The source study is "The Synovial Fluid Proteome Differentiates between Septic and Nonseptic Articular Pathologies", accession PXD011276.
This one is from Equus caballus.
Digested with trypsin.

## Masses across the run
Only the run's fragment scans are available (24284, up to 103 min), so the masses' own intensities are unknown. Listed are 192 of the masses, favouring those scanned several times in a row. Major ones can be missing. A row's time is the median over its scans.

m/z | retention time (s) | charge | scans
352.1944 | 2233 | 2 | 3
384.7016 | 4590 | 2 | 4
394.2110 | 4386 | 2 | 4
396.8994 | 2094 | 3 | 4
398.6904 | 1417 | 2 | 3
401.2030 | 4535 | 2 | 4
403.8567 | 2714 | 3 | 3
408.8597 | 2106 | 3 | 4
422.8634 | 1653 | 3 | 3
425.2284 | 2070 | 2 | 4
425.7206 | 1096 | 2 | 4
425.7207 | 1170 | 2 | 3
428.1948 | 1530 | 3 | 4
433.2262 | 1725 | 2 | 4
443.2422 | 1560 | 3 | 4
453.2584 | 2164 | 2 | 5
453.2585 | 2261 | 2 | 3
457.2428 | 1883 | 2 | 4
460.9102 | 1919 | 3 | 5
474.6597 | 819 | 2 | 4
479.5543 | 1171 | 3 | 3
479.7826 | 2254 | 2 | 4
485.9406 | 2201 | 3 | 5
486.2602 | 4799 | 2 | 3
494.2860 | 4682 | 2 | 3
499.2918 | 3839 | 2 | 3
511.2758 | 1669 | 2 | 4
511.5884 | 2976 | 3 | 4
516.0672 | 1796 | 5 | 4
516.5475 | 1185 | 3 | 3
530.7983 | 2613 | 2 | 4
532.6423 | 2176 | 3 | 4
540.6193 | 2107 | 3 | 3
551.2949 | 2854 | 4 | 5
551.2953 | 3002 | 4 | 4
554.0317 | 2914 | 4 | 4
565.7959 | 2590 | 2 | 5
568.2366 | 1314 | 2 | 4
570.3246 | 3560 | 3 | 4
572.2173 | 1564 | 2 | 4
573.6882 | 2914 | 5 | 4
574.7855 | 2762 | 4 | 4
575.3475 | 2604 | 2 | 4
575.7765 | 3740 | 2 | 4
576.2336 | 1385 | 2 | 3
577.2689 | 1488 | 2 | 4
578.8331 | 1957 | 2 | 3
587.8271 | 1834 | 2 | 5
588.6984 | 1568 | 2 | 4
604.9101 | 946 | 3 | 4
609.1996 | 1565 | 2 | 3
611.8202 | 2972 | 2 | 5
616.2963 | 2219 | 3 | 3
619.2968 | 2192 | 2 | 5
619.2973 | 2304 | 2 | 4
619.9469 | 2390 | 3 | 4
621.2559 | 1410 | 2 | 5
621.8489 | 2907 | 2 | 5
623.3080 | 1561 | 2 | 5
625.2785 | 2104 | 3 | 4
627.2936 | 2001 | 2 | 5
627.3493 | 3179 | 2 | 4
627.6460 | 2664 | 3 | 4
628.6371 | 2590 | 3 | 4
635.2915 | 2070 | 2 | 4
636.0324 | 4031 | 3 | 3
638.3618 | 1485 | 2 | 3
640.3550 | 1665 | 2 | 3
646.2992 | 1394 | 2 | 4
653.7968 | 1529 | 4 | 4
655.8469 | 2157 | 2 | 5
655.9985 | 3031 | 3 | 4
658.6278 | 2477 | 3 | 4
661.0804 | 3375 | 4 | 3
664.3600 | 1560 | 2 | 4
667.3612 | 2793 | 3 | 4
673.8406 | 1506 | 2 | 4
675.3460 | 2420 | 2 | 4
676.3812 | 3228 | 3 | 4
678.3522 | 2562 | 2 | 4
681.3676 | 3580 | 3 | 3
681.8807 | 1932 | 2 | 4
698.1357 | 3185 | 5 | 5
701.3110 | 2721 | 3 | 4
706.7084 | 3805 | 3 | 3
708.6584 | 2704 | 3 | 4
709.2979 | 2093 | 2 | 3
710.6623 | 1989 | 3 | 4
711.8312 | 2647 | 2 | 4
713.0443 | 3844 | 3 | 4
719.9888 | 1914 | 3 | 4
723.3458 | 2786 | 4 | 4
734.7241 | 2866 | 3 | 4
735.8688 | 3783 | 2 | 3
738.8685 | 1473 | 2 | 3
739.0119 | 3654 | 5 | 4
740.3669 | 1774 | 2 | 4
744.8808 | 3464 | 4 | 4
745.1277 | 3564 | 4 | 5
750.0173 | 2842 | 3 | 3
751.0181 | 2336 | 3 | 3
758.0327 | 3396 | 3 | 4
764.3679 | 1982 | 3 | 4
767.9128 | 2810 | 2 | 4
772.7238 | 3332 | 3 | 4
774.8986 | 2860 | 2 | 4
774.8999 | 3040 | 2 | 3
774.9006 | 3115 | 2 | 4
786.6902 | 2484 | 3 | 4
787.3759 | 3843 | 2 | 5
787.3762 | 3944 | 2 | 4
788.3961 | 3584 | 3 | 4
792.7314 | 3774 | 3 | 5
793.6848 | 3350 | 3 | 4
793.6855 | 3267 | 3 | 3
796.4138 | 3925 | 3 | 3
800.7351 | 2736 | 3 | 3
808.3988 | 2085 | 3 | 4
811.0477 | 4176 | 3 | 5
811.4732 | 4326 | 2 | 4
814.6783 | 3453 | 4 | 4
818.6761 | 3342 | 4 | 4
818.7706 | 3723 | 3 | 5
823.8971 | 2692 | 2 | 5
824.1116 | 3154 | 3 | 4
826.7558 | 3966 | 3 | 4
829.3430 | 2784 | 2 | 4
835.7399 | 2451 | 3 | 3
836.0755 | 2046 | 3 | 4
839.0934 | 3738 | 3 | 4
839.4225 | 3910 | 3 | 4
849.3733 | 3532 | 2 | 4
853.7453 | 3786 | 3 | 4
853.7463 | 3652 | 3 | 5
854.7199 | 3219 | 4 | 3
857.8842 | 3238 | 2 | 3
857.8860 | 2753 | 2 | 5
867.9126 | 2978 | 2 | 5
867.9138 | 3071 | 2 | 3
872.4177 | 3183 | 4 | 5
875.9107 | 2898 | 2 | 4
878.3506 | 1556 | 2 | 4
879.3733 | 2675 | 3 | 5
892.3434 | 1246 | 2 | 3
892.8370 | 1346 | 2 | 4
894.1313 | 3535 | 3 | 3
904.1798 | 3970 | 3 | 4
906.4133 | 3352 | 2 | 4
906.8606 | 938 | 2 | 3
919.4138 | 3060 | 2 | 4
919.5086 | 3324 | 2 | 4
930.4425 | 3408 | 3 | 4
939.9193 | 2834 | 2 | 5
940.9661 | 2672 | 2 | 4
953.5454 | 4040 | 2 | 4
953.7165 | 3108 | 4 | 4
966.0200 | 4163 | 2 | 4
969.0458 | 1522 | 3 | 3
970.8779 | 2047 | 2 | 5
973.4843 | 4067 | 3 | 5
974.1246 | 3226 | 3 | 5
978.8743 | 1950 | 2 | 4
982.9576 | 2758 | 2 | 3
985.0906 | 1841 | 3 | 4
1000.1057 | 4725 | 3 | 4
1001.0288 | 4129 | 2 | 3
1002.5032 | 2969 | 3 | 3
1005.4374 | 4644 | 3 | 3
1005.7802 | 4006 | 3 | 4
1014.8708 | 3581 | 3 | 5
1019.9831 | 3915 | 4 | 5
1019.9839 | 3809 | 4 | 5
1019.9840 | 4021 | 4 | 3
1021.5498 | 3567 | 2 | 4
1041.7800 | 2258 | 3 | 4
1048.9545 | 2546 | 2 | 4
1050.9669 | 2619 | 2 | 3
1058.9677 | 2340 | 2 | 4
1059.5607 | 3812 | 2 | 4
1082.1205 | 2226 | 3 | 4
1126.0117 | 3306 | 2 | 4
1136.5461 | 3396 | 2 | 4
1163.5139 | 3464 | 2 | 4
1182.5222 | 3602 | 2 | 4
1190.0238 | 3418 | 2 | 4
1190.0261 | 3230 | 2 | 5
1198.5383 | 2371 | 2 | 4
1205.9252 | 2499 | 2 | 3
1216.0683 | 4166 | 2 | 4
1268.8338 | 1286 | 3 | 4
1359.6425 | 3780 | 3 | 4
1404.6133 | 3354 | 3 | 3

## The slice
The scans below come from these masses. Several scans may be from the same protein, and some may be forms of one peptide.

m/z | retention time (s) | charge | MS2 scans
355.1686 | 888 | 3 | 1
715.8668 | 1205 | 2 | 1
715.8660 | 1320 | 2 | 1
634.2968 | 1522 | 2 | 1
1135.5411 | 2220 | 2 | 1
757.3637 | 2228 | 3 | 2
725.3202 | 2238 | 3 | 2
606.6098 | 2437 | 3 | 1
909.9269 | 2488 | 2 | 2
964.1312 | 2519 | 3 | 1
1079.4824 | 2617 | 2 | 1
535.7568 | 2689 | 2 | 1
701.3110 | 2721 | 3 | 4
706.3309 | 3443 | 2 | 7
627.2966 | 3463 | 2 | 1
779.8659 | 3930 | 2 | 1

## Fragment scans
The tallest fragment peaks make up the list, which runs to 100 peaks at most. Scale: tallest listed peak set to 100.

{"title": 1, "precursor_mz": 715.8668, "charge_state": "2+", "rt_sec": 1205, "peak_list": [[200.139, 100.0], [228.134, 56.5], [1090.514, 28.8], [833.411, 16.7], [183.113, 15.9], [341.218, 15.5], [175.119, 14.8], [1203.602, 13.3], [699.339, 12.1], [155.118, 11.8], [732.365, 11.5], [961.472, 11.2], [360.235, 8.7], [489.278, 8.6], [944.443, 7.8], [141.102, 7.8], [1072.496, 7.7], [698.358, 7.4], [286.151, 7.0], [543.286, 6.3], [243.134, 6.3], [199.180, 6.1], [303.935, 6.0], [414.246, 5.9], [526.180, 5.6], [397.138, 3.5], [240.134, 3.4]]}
Possible peptides:
1. NLIEQTNEE(+57.02)RK [very low]
2. NLIEQTNEERK(+57.02) [very low]
Protein: Clusterin (CLU, Q29482), if the peptide is right
Identified fragments for the first candidate:
  200.139 a2
  228.134 b2
  243.134 internal IE
  341.218 b3
  489.278 y3
  732.365 y5
  833.411 y6
  944.443 y7-NH3
  961.472 y7
  1072.496 y8-H2O
  1090.514 y8
  1203.602 y9

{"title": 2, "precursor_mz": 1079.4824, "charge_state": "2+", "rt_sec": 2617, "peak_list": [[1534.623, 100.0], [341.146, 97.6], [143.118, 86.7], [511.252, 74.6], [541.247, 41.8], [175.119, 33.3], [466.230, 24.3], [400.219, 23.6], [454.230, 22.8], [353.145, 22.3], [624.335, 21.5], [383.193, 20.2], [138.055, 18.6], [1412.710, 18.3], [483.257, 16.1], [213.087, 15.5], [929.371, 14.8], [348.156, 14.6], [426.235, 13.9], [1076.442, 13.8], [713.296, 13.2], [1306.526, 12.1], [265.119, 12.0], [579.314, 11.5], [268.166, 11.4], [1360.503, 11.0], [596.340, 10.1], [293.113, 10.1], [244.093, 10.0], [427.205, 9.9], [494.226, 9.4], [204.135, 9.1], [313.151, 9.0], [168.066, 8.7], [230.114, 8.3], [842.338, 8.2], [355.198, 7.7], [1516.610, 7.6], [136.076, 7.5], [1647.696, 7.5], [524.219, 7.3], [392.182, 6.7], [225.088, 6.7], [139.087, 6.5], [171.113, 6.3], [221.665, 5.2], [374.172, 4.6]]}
Possible peptides:
1. (+57.02)-LPDQLPMTEFSEGDNHDR [high]
Protein: Clusterin (CLU, Q29482)
Identified fragments:
  143.118 a1
  171.113 b1
  175.119 y1
  213.087 internal PD
  244.093 internal DQ
  268.166 b2
  341.146 internal PDQ
  355.198 a3
  383.193 b3
  427.205 y3
  454.230 internal PDQL
  483.257 a4
  494.226 b4-NH3
  511.252 b4
  524.219 y4-NH3
  541.247 y4
  596.340 a5
  624.335 b5
  713.296 y6
  842.338 y7
  929.371 y8
  1076.442 y9
  1306.526 y11
  1516.610 y13-H2O
  1534.623 y13
  1647.696 y14

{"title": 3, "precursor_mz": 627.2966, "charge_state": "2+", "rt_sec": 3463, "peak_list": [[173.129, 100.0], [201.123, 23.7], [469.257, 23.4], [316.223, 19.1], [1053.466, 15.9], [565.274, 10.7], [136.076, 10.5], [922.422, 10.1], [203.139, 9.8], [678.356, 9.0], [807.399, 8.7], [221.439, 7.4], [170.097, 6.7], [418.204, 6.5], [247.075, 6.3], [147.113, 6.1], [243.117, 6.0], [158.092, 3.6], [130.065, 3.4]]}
Possible peptides:
1. SIMDELFQDR [very high]
Protein: Clusterin (CLU, Q29482)
Identified fragments:
  158.092 y1-NH3
  173.129 a2
  201.123 b2
  247.075 internal MD
  418.204 y3
  565.274 y4
  678.356 y5
  807.399 y6
  922.422 y7
  1053.466 y8

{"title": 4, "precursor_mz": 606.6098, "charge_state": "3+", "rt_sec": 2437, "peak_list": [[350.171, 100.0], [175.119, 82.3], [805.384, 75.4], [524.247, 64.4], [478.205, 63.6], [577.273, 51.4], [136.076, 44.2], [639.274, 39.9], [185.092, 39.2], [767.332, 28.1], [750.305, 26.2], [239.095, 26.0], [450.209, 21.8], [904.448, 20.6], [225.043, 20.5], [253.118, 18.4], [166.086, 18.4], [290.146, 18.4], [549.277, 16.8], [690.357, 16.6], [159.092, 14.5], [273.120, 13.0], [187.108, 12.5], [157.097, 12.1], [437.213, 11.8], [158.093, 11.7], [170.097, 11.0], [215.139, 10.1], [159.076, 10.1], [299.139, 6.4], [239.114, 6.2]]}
Possible peptides:
1. (-17.03)-QQTHVLDVM(+15.99)QDSFDR [very high]
Protein: Clusterin (CLU, Q29482)
Identified fragments:
  158.093 y1-NH3
  175.119 y1
  239.114 internal TH
  273.120 y2-NH3
  290.146 y2
  437.213 y3
  450.209 a4
  478.205 b4
  524.247 y4
  549.277 a5
  577.273 b5
  639.274 y5
  690.357 b6
  750.305 y6-NH3
  767.332 y6
  805.384 b7
  904.448 b8

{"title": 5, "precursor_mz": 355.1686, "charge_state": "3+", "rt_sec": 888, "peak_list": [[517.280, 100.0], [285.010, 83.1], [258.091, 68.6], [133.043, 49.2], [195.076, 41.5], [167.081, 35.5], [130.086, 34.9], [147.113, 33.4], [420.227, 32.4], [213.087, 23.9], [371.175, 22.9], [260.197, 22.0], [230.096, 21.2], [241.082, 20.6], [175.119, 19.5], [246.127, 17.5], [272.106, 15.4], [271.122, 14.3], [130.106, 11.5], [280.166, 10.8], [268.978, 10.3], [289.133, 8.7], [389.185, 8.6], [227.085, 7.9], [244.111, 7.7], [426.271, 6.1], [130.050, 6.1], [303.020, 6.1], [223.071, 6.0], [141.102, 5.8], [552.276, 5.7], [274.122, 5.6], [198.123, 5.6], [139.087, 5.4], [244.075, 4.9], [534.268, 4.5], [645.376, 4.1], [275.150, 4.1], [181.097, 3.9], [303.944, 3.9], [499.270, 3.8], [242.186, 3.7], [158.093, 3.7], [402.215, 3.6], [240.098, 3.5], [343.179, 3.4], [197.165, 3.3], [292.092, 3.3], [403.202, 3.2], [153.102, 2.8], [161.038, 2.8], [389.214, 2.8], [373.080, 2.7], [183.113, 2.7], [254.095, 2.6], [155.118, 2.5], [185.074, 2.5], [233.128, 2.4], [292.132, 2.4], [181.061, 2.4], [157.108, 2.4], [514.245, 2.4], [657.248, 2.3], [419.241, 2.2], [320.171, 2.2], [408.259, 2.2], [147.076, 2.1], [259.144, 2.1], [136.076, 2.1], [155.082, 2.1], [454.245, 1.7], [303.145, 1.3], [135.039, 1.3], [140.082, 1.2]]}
Possible peptides:
1. EEC(+57.02)KPC(+57.02)LK [very high]
Protein: Clusterin (CLU, Q29482)
Identified fragments:
  130.086 y1-NH3
  133.043 immonium C(cam)
  147.113 y1
  241.082 b2-H2O
  242.186 y2-H2O
  259.144 y4++
  260.197 y2
  371.175 internal PC(+57.02)L
  402.215 y3-H2O
  403.202 y6++
  420.227 y3
  499.270 y4-H2O
  517.280 y4
  645.376 y5

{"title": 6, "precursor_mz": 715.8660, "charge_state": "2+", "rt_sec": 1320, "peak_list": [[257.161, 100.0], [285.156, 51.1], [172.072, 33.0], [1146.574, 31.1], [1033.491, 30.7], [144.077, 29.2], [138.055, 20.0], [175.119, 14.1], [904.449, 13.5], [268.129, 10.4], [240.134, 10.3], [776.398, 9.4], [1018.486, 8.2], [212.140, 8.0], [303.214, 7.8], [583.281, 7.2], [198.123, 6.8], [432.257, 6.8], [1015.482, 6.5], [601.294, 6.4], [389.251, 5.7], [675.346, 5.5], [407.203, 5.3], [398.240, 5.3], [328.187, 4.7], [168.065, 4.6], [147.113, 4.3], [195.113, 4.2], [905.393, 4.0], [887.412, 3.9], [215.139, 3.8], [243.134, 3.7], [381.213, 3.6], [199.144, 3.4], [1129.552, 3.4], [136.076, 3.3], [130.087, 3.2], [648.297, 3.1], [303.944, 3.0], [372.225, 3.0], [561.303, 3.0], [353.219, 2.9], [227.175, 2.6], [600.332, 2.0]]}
Possible peptides:
1. (+57.02)-NLIEQTNEERK [moderate]
Protein: Clusterin (CLU, Q29482), if the peptide is right
Identified fragments:
  130.087 y1-NH3
  144.077 a1
  147.113 y1
  172.072 b1
  215.139 internal IE-CO
  227.175 internal LI
  243.134 internal IE
  257.161 a2
  268.129 b2-NH3
  285.156 b2
  303.214 y2
  381.213 b3-NH3
  398.240 b3
  432.257 y3
  561.303 y4
  675.346 y5
  776.398 y6
  904.449 y7
  1015.482 y8-H2O
  1033.491 y8
  1129.552 y9-NH3
  1146.574 y9

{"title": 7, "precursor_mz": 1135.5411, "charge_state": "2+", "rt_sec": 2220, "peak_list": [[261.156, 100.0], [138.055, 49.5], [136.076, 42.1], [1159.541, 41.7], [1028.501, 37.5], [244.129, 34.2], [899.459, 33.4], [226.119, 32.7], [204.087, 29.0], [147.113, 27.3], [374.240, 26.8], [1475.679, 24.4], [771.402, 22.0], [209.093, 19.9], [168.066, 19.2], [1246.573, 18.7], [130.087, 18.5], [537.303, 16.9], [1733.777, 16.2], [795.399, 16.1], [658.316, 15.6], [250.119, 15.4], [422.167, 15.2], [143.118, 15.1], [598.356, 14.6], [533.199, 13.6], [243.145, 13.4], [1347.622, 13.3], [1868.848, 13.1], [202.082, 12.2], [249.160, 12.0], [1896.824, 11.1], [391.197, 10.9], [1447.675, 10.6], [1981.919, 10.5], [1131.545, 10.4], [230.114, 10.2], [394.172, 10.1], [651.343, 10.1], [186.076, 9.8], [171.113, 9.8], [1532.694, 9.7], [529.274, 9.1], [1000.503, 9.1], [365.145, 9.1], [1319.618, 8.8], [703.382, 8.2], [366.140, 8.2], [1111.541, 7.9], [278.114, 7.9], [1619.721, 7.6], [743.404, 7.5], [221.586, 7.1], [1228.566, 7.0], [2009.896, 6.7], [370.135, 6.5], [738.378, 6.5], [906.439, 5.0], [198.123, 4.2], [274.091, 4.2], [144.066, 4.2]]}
Possible peptides:
1. AVSDRELQEMSTQGSNYINK [very high]
Protein: Clusterin (CLU, Q29482)
Identified fragments:
  130.087 y1-NH3
  136.076 immonium Y
  143.118 a2
  147.113 y1
  171.113 b2
  202.082 internal SN
  230.114 internal TQ
  243.145 y2-H2O
  244.129 y2-NH3
  250.119 internal NY-CO
  261.156 y2
  278.114 internal NY
  365.145 internal SNY
  374.240 y3
  391.197 internal NYI
  422.167 internal GSNY
  529.274 b5
  537.303 y4
  651.343 y5
  658.316 b6
  738.378 y6
  743.404 a7
  771.402 b7
  795.399 y7
  899.459 b8
  906.439 y8-NH3
  1000.503 a9
  1028.501 b9
  1111.541 y10
  1131.545 a10
  1159.541 b10
  1228.566 b11-H2O
  1246.573 b11
  1319.618 a12
  1347.622 b12
  1475.679 b13
  1532.694 b14
  1619.721 b15
  1733.777 b16
  1868.848 a17
  1896.824 b17

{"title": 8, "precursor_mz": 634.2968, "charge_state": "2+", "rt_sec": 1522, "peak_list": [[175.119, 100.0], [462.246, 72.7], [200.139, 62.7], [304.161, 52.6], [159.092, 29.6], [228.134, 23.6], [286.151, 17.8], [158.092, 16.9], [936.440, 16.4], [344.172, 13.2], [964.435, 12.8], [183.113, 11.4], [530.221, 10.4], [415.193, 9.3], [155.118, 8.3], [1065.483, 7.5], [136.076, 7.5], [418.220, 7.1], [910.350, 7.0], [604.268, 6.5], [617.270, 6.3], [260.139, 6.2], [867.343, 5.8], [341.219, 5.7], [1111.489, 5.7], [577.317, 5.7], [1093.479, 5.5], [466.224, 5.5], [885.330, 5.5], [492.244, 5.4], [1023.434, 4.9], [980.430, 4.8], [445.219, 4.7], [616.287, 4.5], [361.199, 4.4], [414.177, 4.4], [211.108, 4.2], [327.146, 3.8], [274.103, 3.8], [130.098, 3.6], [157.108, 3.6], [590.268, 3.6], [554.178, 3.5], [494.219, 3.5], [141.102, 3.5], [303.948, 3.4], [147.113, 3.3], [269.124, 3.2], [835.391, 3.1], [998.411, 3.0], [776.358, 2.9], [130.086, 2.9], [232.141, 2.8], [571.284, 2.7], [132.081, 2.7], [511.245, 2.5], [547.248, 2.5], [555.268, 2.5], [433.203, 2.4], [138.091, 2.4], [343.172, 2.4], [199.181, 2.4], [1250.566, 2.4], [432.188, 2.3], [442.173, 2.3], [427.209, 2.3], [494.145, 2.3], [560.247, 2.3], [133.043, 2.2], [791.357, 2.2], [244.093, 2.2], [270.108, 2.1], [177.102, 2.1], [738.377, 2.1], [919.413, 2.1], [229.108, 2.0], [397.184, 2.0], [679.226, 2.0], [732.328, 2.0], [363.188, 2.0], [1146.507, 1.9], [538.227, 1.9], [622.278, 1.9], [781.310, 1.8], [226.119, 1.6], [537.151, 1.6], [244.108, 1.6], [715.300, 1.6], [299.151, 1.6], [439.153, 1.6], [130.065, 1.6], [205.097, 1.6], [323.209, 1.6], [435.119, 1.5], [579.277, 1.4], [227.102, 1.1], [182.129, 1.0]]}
Possible peptides:
1. NLIEQTNEER + a sodium ion in place of a proton (+21.982 Da) (site open) [high]
Protein: Clusterin (CLU, Q29482)
Identified fragments:
  157.108 y1-H2O
  158.092 y1-NH3
  175.119 y1
  200.139 a2
  211.108 b2-NH3
  228.134 b2
  244.093 internal NE
  286.151 y2-H2O
  304.161 y2
  323.209 b3-H2O
  341.219 b3
  415.193 y3-H2O
  433.203 y3
  492.244 b4
  494.219 internal IE(+21.98)QT
  530.221 y4-NH3
  547.248 y4
  776.358 y6
  835.391 b7
  910.350 y7-NH3
  936.440 a8
  964.435 b8
  1023.434 y8-NH3
  1065.483 a9
  1093.479 b9

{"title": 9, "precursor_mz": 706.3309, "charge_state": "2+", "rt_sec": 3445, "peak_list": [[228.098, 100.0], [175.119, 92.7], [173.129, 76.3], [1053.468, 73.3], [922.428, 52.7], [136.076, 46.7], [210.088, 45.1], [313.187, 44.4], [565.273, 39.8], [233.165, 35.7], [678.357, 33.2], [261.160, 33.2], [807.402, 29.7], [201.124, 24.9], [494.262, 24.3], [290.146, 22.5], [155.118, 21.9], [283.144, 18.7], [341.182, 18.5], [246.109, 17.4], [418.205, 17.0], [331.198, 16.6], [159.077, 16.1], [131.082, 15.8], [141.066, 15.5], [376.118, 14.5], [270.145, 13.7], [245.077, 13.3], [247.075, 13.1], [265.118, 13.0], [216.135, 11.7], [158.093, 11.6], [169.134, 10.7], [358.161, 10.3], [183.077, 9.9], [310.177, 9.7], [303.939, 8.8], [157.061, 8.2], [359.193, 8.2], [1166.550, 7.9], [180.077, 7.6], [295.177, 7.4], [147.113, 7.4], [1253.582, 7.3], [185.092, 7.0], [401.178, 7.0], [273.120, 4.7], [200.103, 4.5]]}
Compared with scan 3, the neutral mass is about 158.07 Da heavier. Shared peaks include that scan's y3, y4, y5, y6, y7 and y8. Shifted by that mass: that scan's b2 to 359.193 (b4 here).
Possible peptides:
1. ASSIMDELFQDR [very high]
Protein: Clusterin (CLU, Q29482)
Identified fragments:
  131.082 a2
  141.066 b2-H2O
  158.093 y1-NH3
  159.077 b2
  173.129 internal SI-CO
  175.119 y1
  201.124 internal SI
  228.098 b3-H2O
  233.165 internal LF-CO
  245.077 internal DE
  246.109 b3
  247.075 internal MD
  261.160 internal LF
  273.120 y2-NH3
  290.146 y2
  331.198 a4
  341.182 b4-H2O
  358.161 internal DEL
  359.193 b4
  376.118 internal MDE
  401.178 y3-NH3
  418.205 y3
  565.273 y4
  678.357 y5
  807.402 y6
  922.428 y7
  1053.468 y8
  1166.550 y9
  1253.582 y10

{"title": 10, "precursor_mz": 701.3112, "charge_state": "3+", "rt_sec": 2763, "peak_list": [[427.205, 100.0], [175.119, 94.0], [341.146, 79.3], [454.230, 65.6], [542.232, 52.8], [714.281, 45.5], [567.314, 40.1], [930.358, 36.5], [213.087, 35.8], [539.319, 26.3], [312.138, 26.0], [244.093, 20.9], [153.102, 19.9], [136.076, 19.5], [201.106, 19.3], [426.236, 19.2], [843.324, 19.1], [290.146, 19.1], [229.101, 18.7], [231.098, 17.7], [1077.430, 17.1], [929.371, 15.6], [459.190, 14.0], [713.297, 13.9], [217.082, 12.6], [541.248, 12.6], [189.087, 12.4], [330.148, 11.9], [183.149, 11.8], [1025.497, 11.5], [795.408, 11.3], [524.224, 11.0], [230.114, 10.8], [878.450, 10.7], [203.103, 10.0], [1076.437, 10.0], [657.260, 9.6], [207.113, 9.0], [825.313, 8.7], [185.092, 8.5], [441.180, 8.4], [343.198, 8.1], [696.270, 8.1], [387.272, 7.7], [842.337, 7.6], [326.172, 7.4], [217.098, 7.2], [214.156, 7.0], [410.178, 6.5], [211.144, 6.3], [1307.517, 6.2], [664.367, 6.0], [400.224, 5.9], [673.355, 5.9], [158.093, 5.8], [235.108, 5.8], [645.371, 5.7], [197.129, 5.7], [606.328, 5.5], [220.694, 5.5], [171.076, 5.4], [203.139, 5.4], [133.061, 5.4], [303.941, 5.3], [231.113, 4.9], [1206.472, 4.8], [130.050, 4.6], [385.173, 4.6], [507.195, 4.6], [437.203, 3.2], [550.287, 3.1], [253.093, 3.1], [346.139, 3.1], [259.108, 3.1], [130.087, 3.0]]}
Against scan 2, this peptide measures about 56.04 Da lighter. The peaks in common include that scan's y1 and y3. Moved by the same mass: scan 2's y6 to 657.260 (y5 here).
Possible peptides:
1. LPDQLPMTEFSEGDN(+0.98)HDR [high]
Protein: Clusterin (CLU, Q29482)
Identified fragments:
  158.093 y1-NH3
  175.119 y1
  183.149 a2
  185.092 internal PD-CO
  189.087 internal SE-CO
  201.106 internal PM-CO
  203.103 internal TE-CO
  207.113 internal FS-CO
  211.144 b2
  213.087 internal PD
  217.082 internal SE
  217.098 internal FS-H2O
  229.101 internal PM
  231.098 internal TE
  235.108 internal FS
  244.093 internal DQ
  253.093 internal N(+0.98)H
  290.146 y2
  312.138 internal PMT-H2O
  326.172 b3
  330.148 internal PMT
  341.146 internal PDQ
  410.178 y3-NH3
  426.236 a4
  427.205 y3
  437.203 b4-NH3
  454.230 b4
  459.190 internal PMTE
  524.224 y4-H2O
  539.319 a5
  542.232 y4
  550.287 b5-NH3
  567.314 b5
  657.260 y5
  664.367 b6
  696.270 y6-H2O
  714.281 y6
  795.408 b7
  825.313 y7-H2O
  843.324 y7
  878.450 b8-H2O
  930.358 y8
  1025.497 b9
  1077.430 y9
  1206.472 y10
  1307.517 y11

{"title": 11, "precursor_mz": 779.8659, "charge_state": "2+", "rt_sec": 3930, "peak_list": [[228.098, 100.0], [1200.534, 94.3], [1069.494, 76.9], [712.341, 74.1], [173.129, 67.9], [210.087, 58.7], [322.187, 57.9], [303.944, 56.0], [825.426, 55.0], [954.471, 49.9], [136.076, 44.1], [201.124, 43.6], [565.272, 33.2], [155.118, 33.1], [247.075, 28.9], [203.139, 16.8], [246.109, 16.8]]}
Relative to scan 9, this peptide measures about 147.07 Da heavier. Shared peaks include scan 9's b3. Shifted by that mass: scan 9's y1 to 322.187 (y2 here), y3 to 565.272 (y4 here), y4 to 712.341 (y5 here), y5 to 825.426 (y6 here), y6 to 954.471 (y7 here).
Possible peptides:
1. ASSIMDELFQDRF [very high]
Protein: Clusterin (CLU, Q29482)
Identified fragments:
  173.129 internal SI-CO
  201.124 internal SI
  228.098 b3-H2O
  246.109 b3
  247.075 internal MD
  322.187 y2
  565.272 y4
  712.341 y5
  825.426 y6
  954.471 y7
  1069.494 y8
  1200.534 y9

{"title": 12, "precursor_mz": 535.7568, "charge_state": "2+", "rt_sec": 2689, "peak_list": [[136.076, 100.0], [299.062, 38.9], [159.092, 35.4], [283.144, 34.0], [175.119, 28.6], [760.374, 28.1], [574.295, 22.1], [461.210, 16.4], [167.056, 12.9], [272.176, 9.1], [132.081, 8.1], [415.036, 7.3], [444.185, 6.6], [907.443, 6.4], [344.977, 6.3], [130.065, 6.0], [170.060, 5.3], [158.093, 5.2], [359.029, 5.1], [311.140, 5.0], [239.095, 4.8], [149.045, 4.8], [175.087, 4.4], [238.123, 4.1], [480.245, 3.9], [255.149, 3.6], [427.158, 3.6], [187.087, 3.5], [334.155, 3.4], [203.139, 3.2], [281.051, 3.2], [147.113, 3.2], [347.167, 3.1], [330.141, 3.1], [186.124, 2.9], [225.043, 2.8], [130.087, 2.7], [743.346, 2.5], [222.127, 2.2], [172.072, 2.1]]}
Possible peptides:
1. YFWINGDR [very high]
Protein: Clusterin (CLU, Q29482)
Identified fragments:
  136.076 immonium Y
  158.093 y1-NH3
  159.092 immonium W
  172.072 internal NG
  175.119 y1
  283.144 a2
  311.140 b2
  330.141 y3-NH3
  334.155 internal FW
  347.167 y3
  444.185 y4-NH3
  461.210 y4
  574.295 y5
  743.346 y6-NH3
  760.374 y6
  907.443 y7

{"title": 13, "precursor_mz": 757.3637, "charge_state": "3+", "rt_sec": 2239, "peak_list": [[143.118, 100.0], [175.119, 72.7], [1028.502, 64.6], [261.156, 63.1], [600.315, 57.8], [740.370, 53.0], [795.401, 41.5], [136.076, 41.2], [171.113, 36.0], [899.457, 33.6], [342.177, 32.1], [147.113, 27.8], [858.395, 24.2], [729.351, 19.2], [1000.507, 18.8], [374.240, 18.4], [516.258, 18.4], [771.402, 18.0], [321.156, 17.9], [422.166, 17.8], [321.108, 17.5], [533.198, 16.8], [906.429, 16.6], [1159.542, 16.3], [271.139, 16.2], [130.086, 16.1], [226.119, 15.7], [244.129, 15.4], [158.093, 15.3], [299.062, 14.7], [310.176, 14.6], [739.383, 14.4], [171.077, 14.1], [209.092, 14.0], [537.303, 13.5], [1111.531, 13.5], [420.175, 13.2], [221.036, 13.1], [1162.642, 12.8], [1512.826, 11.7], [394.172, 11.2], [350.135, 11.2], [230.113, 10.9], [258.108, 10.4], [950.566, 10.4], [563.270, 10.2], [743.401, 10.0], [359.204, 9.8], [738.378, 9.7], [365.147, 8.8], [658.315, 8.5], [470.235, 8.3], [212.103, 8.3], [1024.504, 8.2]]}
The same neutral mass as scan 7, at another charge and at about the same time. Shared peaks include scan 7's b10, y1, y2, y3, y4, y6, y7 and y10.
Possible peptides:
1. AVSDRELQEMSTQGSNYINK [very high]
Protein: Clusterin (CLU, Q29482)
Identified fragments:
  130.086 y1-NH3
  136.076 immonium Y
  143.118 a2
  147.113 y1
  171.113 b2
  212.103 internal TQ-H2O
  230.113 internal TQ
  244.129 y2-NH3
  258.108 internal QE
  261.156 y2
  365.147 internal SNY
  374.240 y3
  422.166 internal GSNY
  537.303 y4
  658.315 b6
  738.378 y6
  743.401 a7
  771.402 b7
  795.401 y7
  899.457 b8
  906.429 y8-NH3
  1000.507 a9
  1024.504 y9
  1028.502 b9
  1111.531 y10
  1159.542 b10

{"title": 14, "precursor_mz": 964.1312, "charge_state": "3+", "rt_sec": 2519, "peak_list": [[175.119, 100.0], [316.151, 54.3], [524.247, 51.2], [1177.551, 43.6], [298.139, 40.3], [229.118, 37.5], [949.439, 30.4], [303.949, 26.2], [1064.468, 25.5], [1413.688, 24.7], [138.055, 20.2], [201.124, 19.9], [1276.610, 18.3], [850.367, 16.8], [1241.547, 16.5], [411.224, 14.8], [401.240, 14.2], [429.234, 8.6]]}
Possible peptides:
1. IDSLLENDRQQTHVLDVM(+15.99)QDSFDR [high]
Protein: Clusterin (CLU, Q29482)
Identified fragments:
  175.119 y1
  201.124 a2
  229.118 b2
  298.139 b3-H2O
  316.151 b3
  401.240 a4
  411.224 b4-H2O
  429.234 b4
  524.247 y4
  850.367 y7-CH4SO
  949.439 y8-CH4SO
  1064.468 y9-CH4SO
  1177.551 y10-CH4SO
  1241.547 y10
  1276.610 y11-CH4SO
  1413.688 b12

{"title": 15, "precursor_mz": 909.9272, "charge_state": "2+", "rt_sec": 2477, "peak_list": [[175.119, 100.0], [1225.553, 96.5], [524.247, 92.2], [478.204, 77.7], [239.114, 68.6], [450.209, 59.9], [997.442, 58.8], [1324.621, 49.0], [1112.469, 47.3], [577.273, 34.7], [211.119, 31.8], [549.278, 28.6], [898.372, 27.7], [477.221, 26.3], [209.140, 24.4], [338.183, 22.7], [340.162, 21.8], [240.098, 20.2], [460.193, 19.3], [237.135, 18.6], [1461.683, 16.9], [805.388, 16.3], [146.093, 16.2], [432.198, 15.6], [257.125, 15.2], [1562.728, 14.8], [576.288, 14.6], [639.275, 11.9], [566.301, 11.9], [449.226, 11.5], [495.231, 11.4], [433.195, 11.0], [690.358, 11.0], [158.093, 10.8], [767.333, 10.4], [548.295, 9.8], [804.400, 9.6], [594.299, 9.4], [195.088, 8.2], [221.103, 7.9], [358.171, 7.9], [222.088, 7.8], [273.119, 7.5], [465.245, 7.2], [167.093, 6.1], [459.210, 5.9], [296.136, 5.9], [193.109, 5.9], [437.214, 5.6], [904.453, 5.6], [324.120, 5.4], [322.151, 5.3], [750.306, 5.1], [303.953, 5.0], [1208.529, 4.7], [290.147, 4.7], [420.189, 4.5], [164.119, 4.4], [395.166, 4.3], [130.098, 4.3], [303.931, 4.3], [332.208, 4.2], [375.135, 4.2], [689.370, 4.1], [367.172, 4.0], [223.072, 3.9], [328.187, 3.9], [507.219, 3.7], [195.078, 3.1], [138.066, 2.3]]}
Against scan 4, this peptide measures about 1.03 Da heavier. The peaks in common include scan 4's y1, y2, y3, y4, y5 and y6.
Possible peptides:
1. QQTHVLDVMQDSFDR [very high]
Protein: Clusterin (CLU, Q29482)
Identified fragments:
  158.093 y1-NH3
  175.119 y1
  209.140 internal HV-CO
  237.135 internal HV
  239.114 b2-H2O
  240.098 b2-NH3
  257.125 b2
  273.119 y2-NH3
  290.147 y2
  328.187 internal VLD
  338.183 internal THV
  340.162 b3-H2O
  358.171 b3
  367.172 internal QTH
  375.135 internal MQD
  420.189 y3-NH3
  437.214 y3
  465.245 internal HVLD
  477.221 b4-H2O
  478.204 b4-NH3
  495.231 b4
  507.219 y4-NH3
  524.247 y4
  566.301 a5
  576.288 b5-H2O
  577.273 b5-NH3
  594.299 b5
  639.275 y5
  689.370 b6-H2O
  690.358 b6-NH3
  750.306 y6-NH3
  767.333 y6
  804.400 b7-H2O
  805.388 b7-NH3
  898.372 y7
  904.453 b8-NH3
  997.442 y8
  1112.469 y9
  1208.529 y10-NH3
  1225.553 y10
  1324.621 y11
  1461.683 y12
  1562.728 y13

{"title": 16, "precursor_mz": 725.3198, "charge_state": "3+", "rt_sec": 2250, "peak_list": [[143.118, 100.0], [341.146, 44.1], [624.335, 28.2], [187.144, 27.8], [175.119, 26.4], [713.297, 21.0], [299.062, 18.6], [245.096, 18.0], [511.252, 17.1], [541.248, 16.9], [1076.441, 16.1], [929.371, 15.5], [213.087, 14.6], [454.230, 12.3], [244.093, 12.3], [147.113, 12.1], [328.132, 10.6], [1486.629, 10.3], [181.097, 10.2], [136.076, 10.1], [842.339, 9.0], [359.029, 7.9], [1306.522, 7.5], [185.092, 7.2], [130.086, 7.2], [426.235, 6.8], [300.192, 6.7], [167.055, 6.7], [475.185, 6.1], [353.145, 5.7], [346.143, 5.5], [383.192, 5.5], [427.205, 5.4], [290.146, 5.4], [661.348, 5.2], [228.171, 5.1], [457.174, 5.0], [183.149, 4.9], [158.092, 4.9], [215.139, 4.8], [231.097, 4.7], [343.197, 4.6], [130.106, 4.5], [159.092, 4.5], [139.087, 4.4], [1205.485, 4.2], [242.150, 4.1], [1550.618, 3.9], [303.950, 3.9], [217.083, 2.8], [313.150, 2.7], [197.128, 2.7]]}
Relative to scan 2, this peptide measures about 15.99 Da heavier. Recurring here: scan 2's y1, y3, y4, y6, y7, y8, y9 and y11. Shifted by that mass: that scan's y13 to 1550.618.
Possible peptides:
1. (+57.02)-LPDQLPM(+15.99)TEFSEGDNHDR [low]
2. (+57.02)-LPDQLP(+15.99)MTEFSEGDNHDR [very low]
Protein: Clusterin (CLU, Q29482), if the peptide is right
Identified fragments for the first candidate:
  143.118 a1
  158.092 y1-NH3
  175.119 y1
  185.092 internal PD-CO
  213.087 internal PD
  217.083 internal SE
  231.097 internal TE
  242.150 internal QL
  244.093 internal DQ
  245.096 internal PM(+15.99)
  290.146 y2
  328.132 internal PM(+15.99)T-H2O
  341.146 internal PDQ
  346.143 internal PM(+15.99)T
  383.192 b3
  427.205 y3
  454.230 internal PDQL
  475.185 internal PM(+15.99)TE
  511.252 b4
  541.248 y4
  624.335 b5
  713.297 y6
  842.339 y7
  929.371 y8
  1076.441 y9
  1205.485 y10
  1306.522 y11
  1486.629 y13-CH4SO
  1550.618 y13

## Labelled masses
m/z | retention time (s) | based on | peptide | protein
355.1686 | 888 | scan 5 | EEC(+57.02)KPC(+57.02)LK | CLU
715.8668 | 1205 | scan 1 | NLIEQTNEE(+57.02)RK (only a guess) | CLU, if the peptide is right
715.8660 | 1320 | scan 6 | (+57.02)-NLIEQTNEERK (uncertain) | CLU, if the peptide is right
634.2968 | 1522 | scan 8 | NLIEQTNEER, carrying a sodium ion in place of a proton (+21.982 Da) at an undetermined site | CLU
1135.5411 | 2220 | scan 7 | AVSDRELQEMSTQGSNYINK | CLU
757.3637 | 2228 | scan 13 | AVSDRELQEMSTQGSNYINK | CLU
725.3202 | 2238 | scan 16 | (+57.02)-LPDQLPM(+15.99)TEFSEGDNHDR (uncertain) | CLU, if the peptide is right
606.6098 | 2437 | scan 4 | (-17.03)-QQTHVLDVM(+15.99)QDSFDR | CLU
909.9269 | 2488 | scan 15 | QQTHVLDVMQDSFDR | CLU
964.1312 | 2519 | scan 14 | IDSLLENDRQQTHVLDVM(+15.99)QDSFDR | CLU
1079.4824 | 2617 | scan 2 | (+57.02)-LPDQLPMTEFSEGDNHDR | CLU
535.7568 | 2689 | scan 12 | YFWINGDR | CLU
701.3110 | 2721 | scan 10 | LPDQLPMTEFSEGDN(+0.98)HDR | CLU
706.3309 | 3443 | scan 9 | ASSIMDELFQDR | CLU
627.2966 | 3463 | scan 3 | SIMDELFQDR | CLU
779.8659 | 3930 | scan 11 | ASSIMDELFQDRF | CLU

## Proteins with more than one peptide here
- Scans 2, 3, 4, 5, 7, 8, 9, 10, 11, 12, 13, 14 and 15: 10 peptides of Clusterin (CLU, Q29482). These scans cover residues 24-43, 57-66, 110-117, 150-194 and 265-282 of its 449 residues. Scans 1, 6 and 16 may belong here too.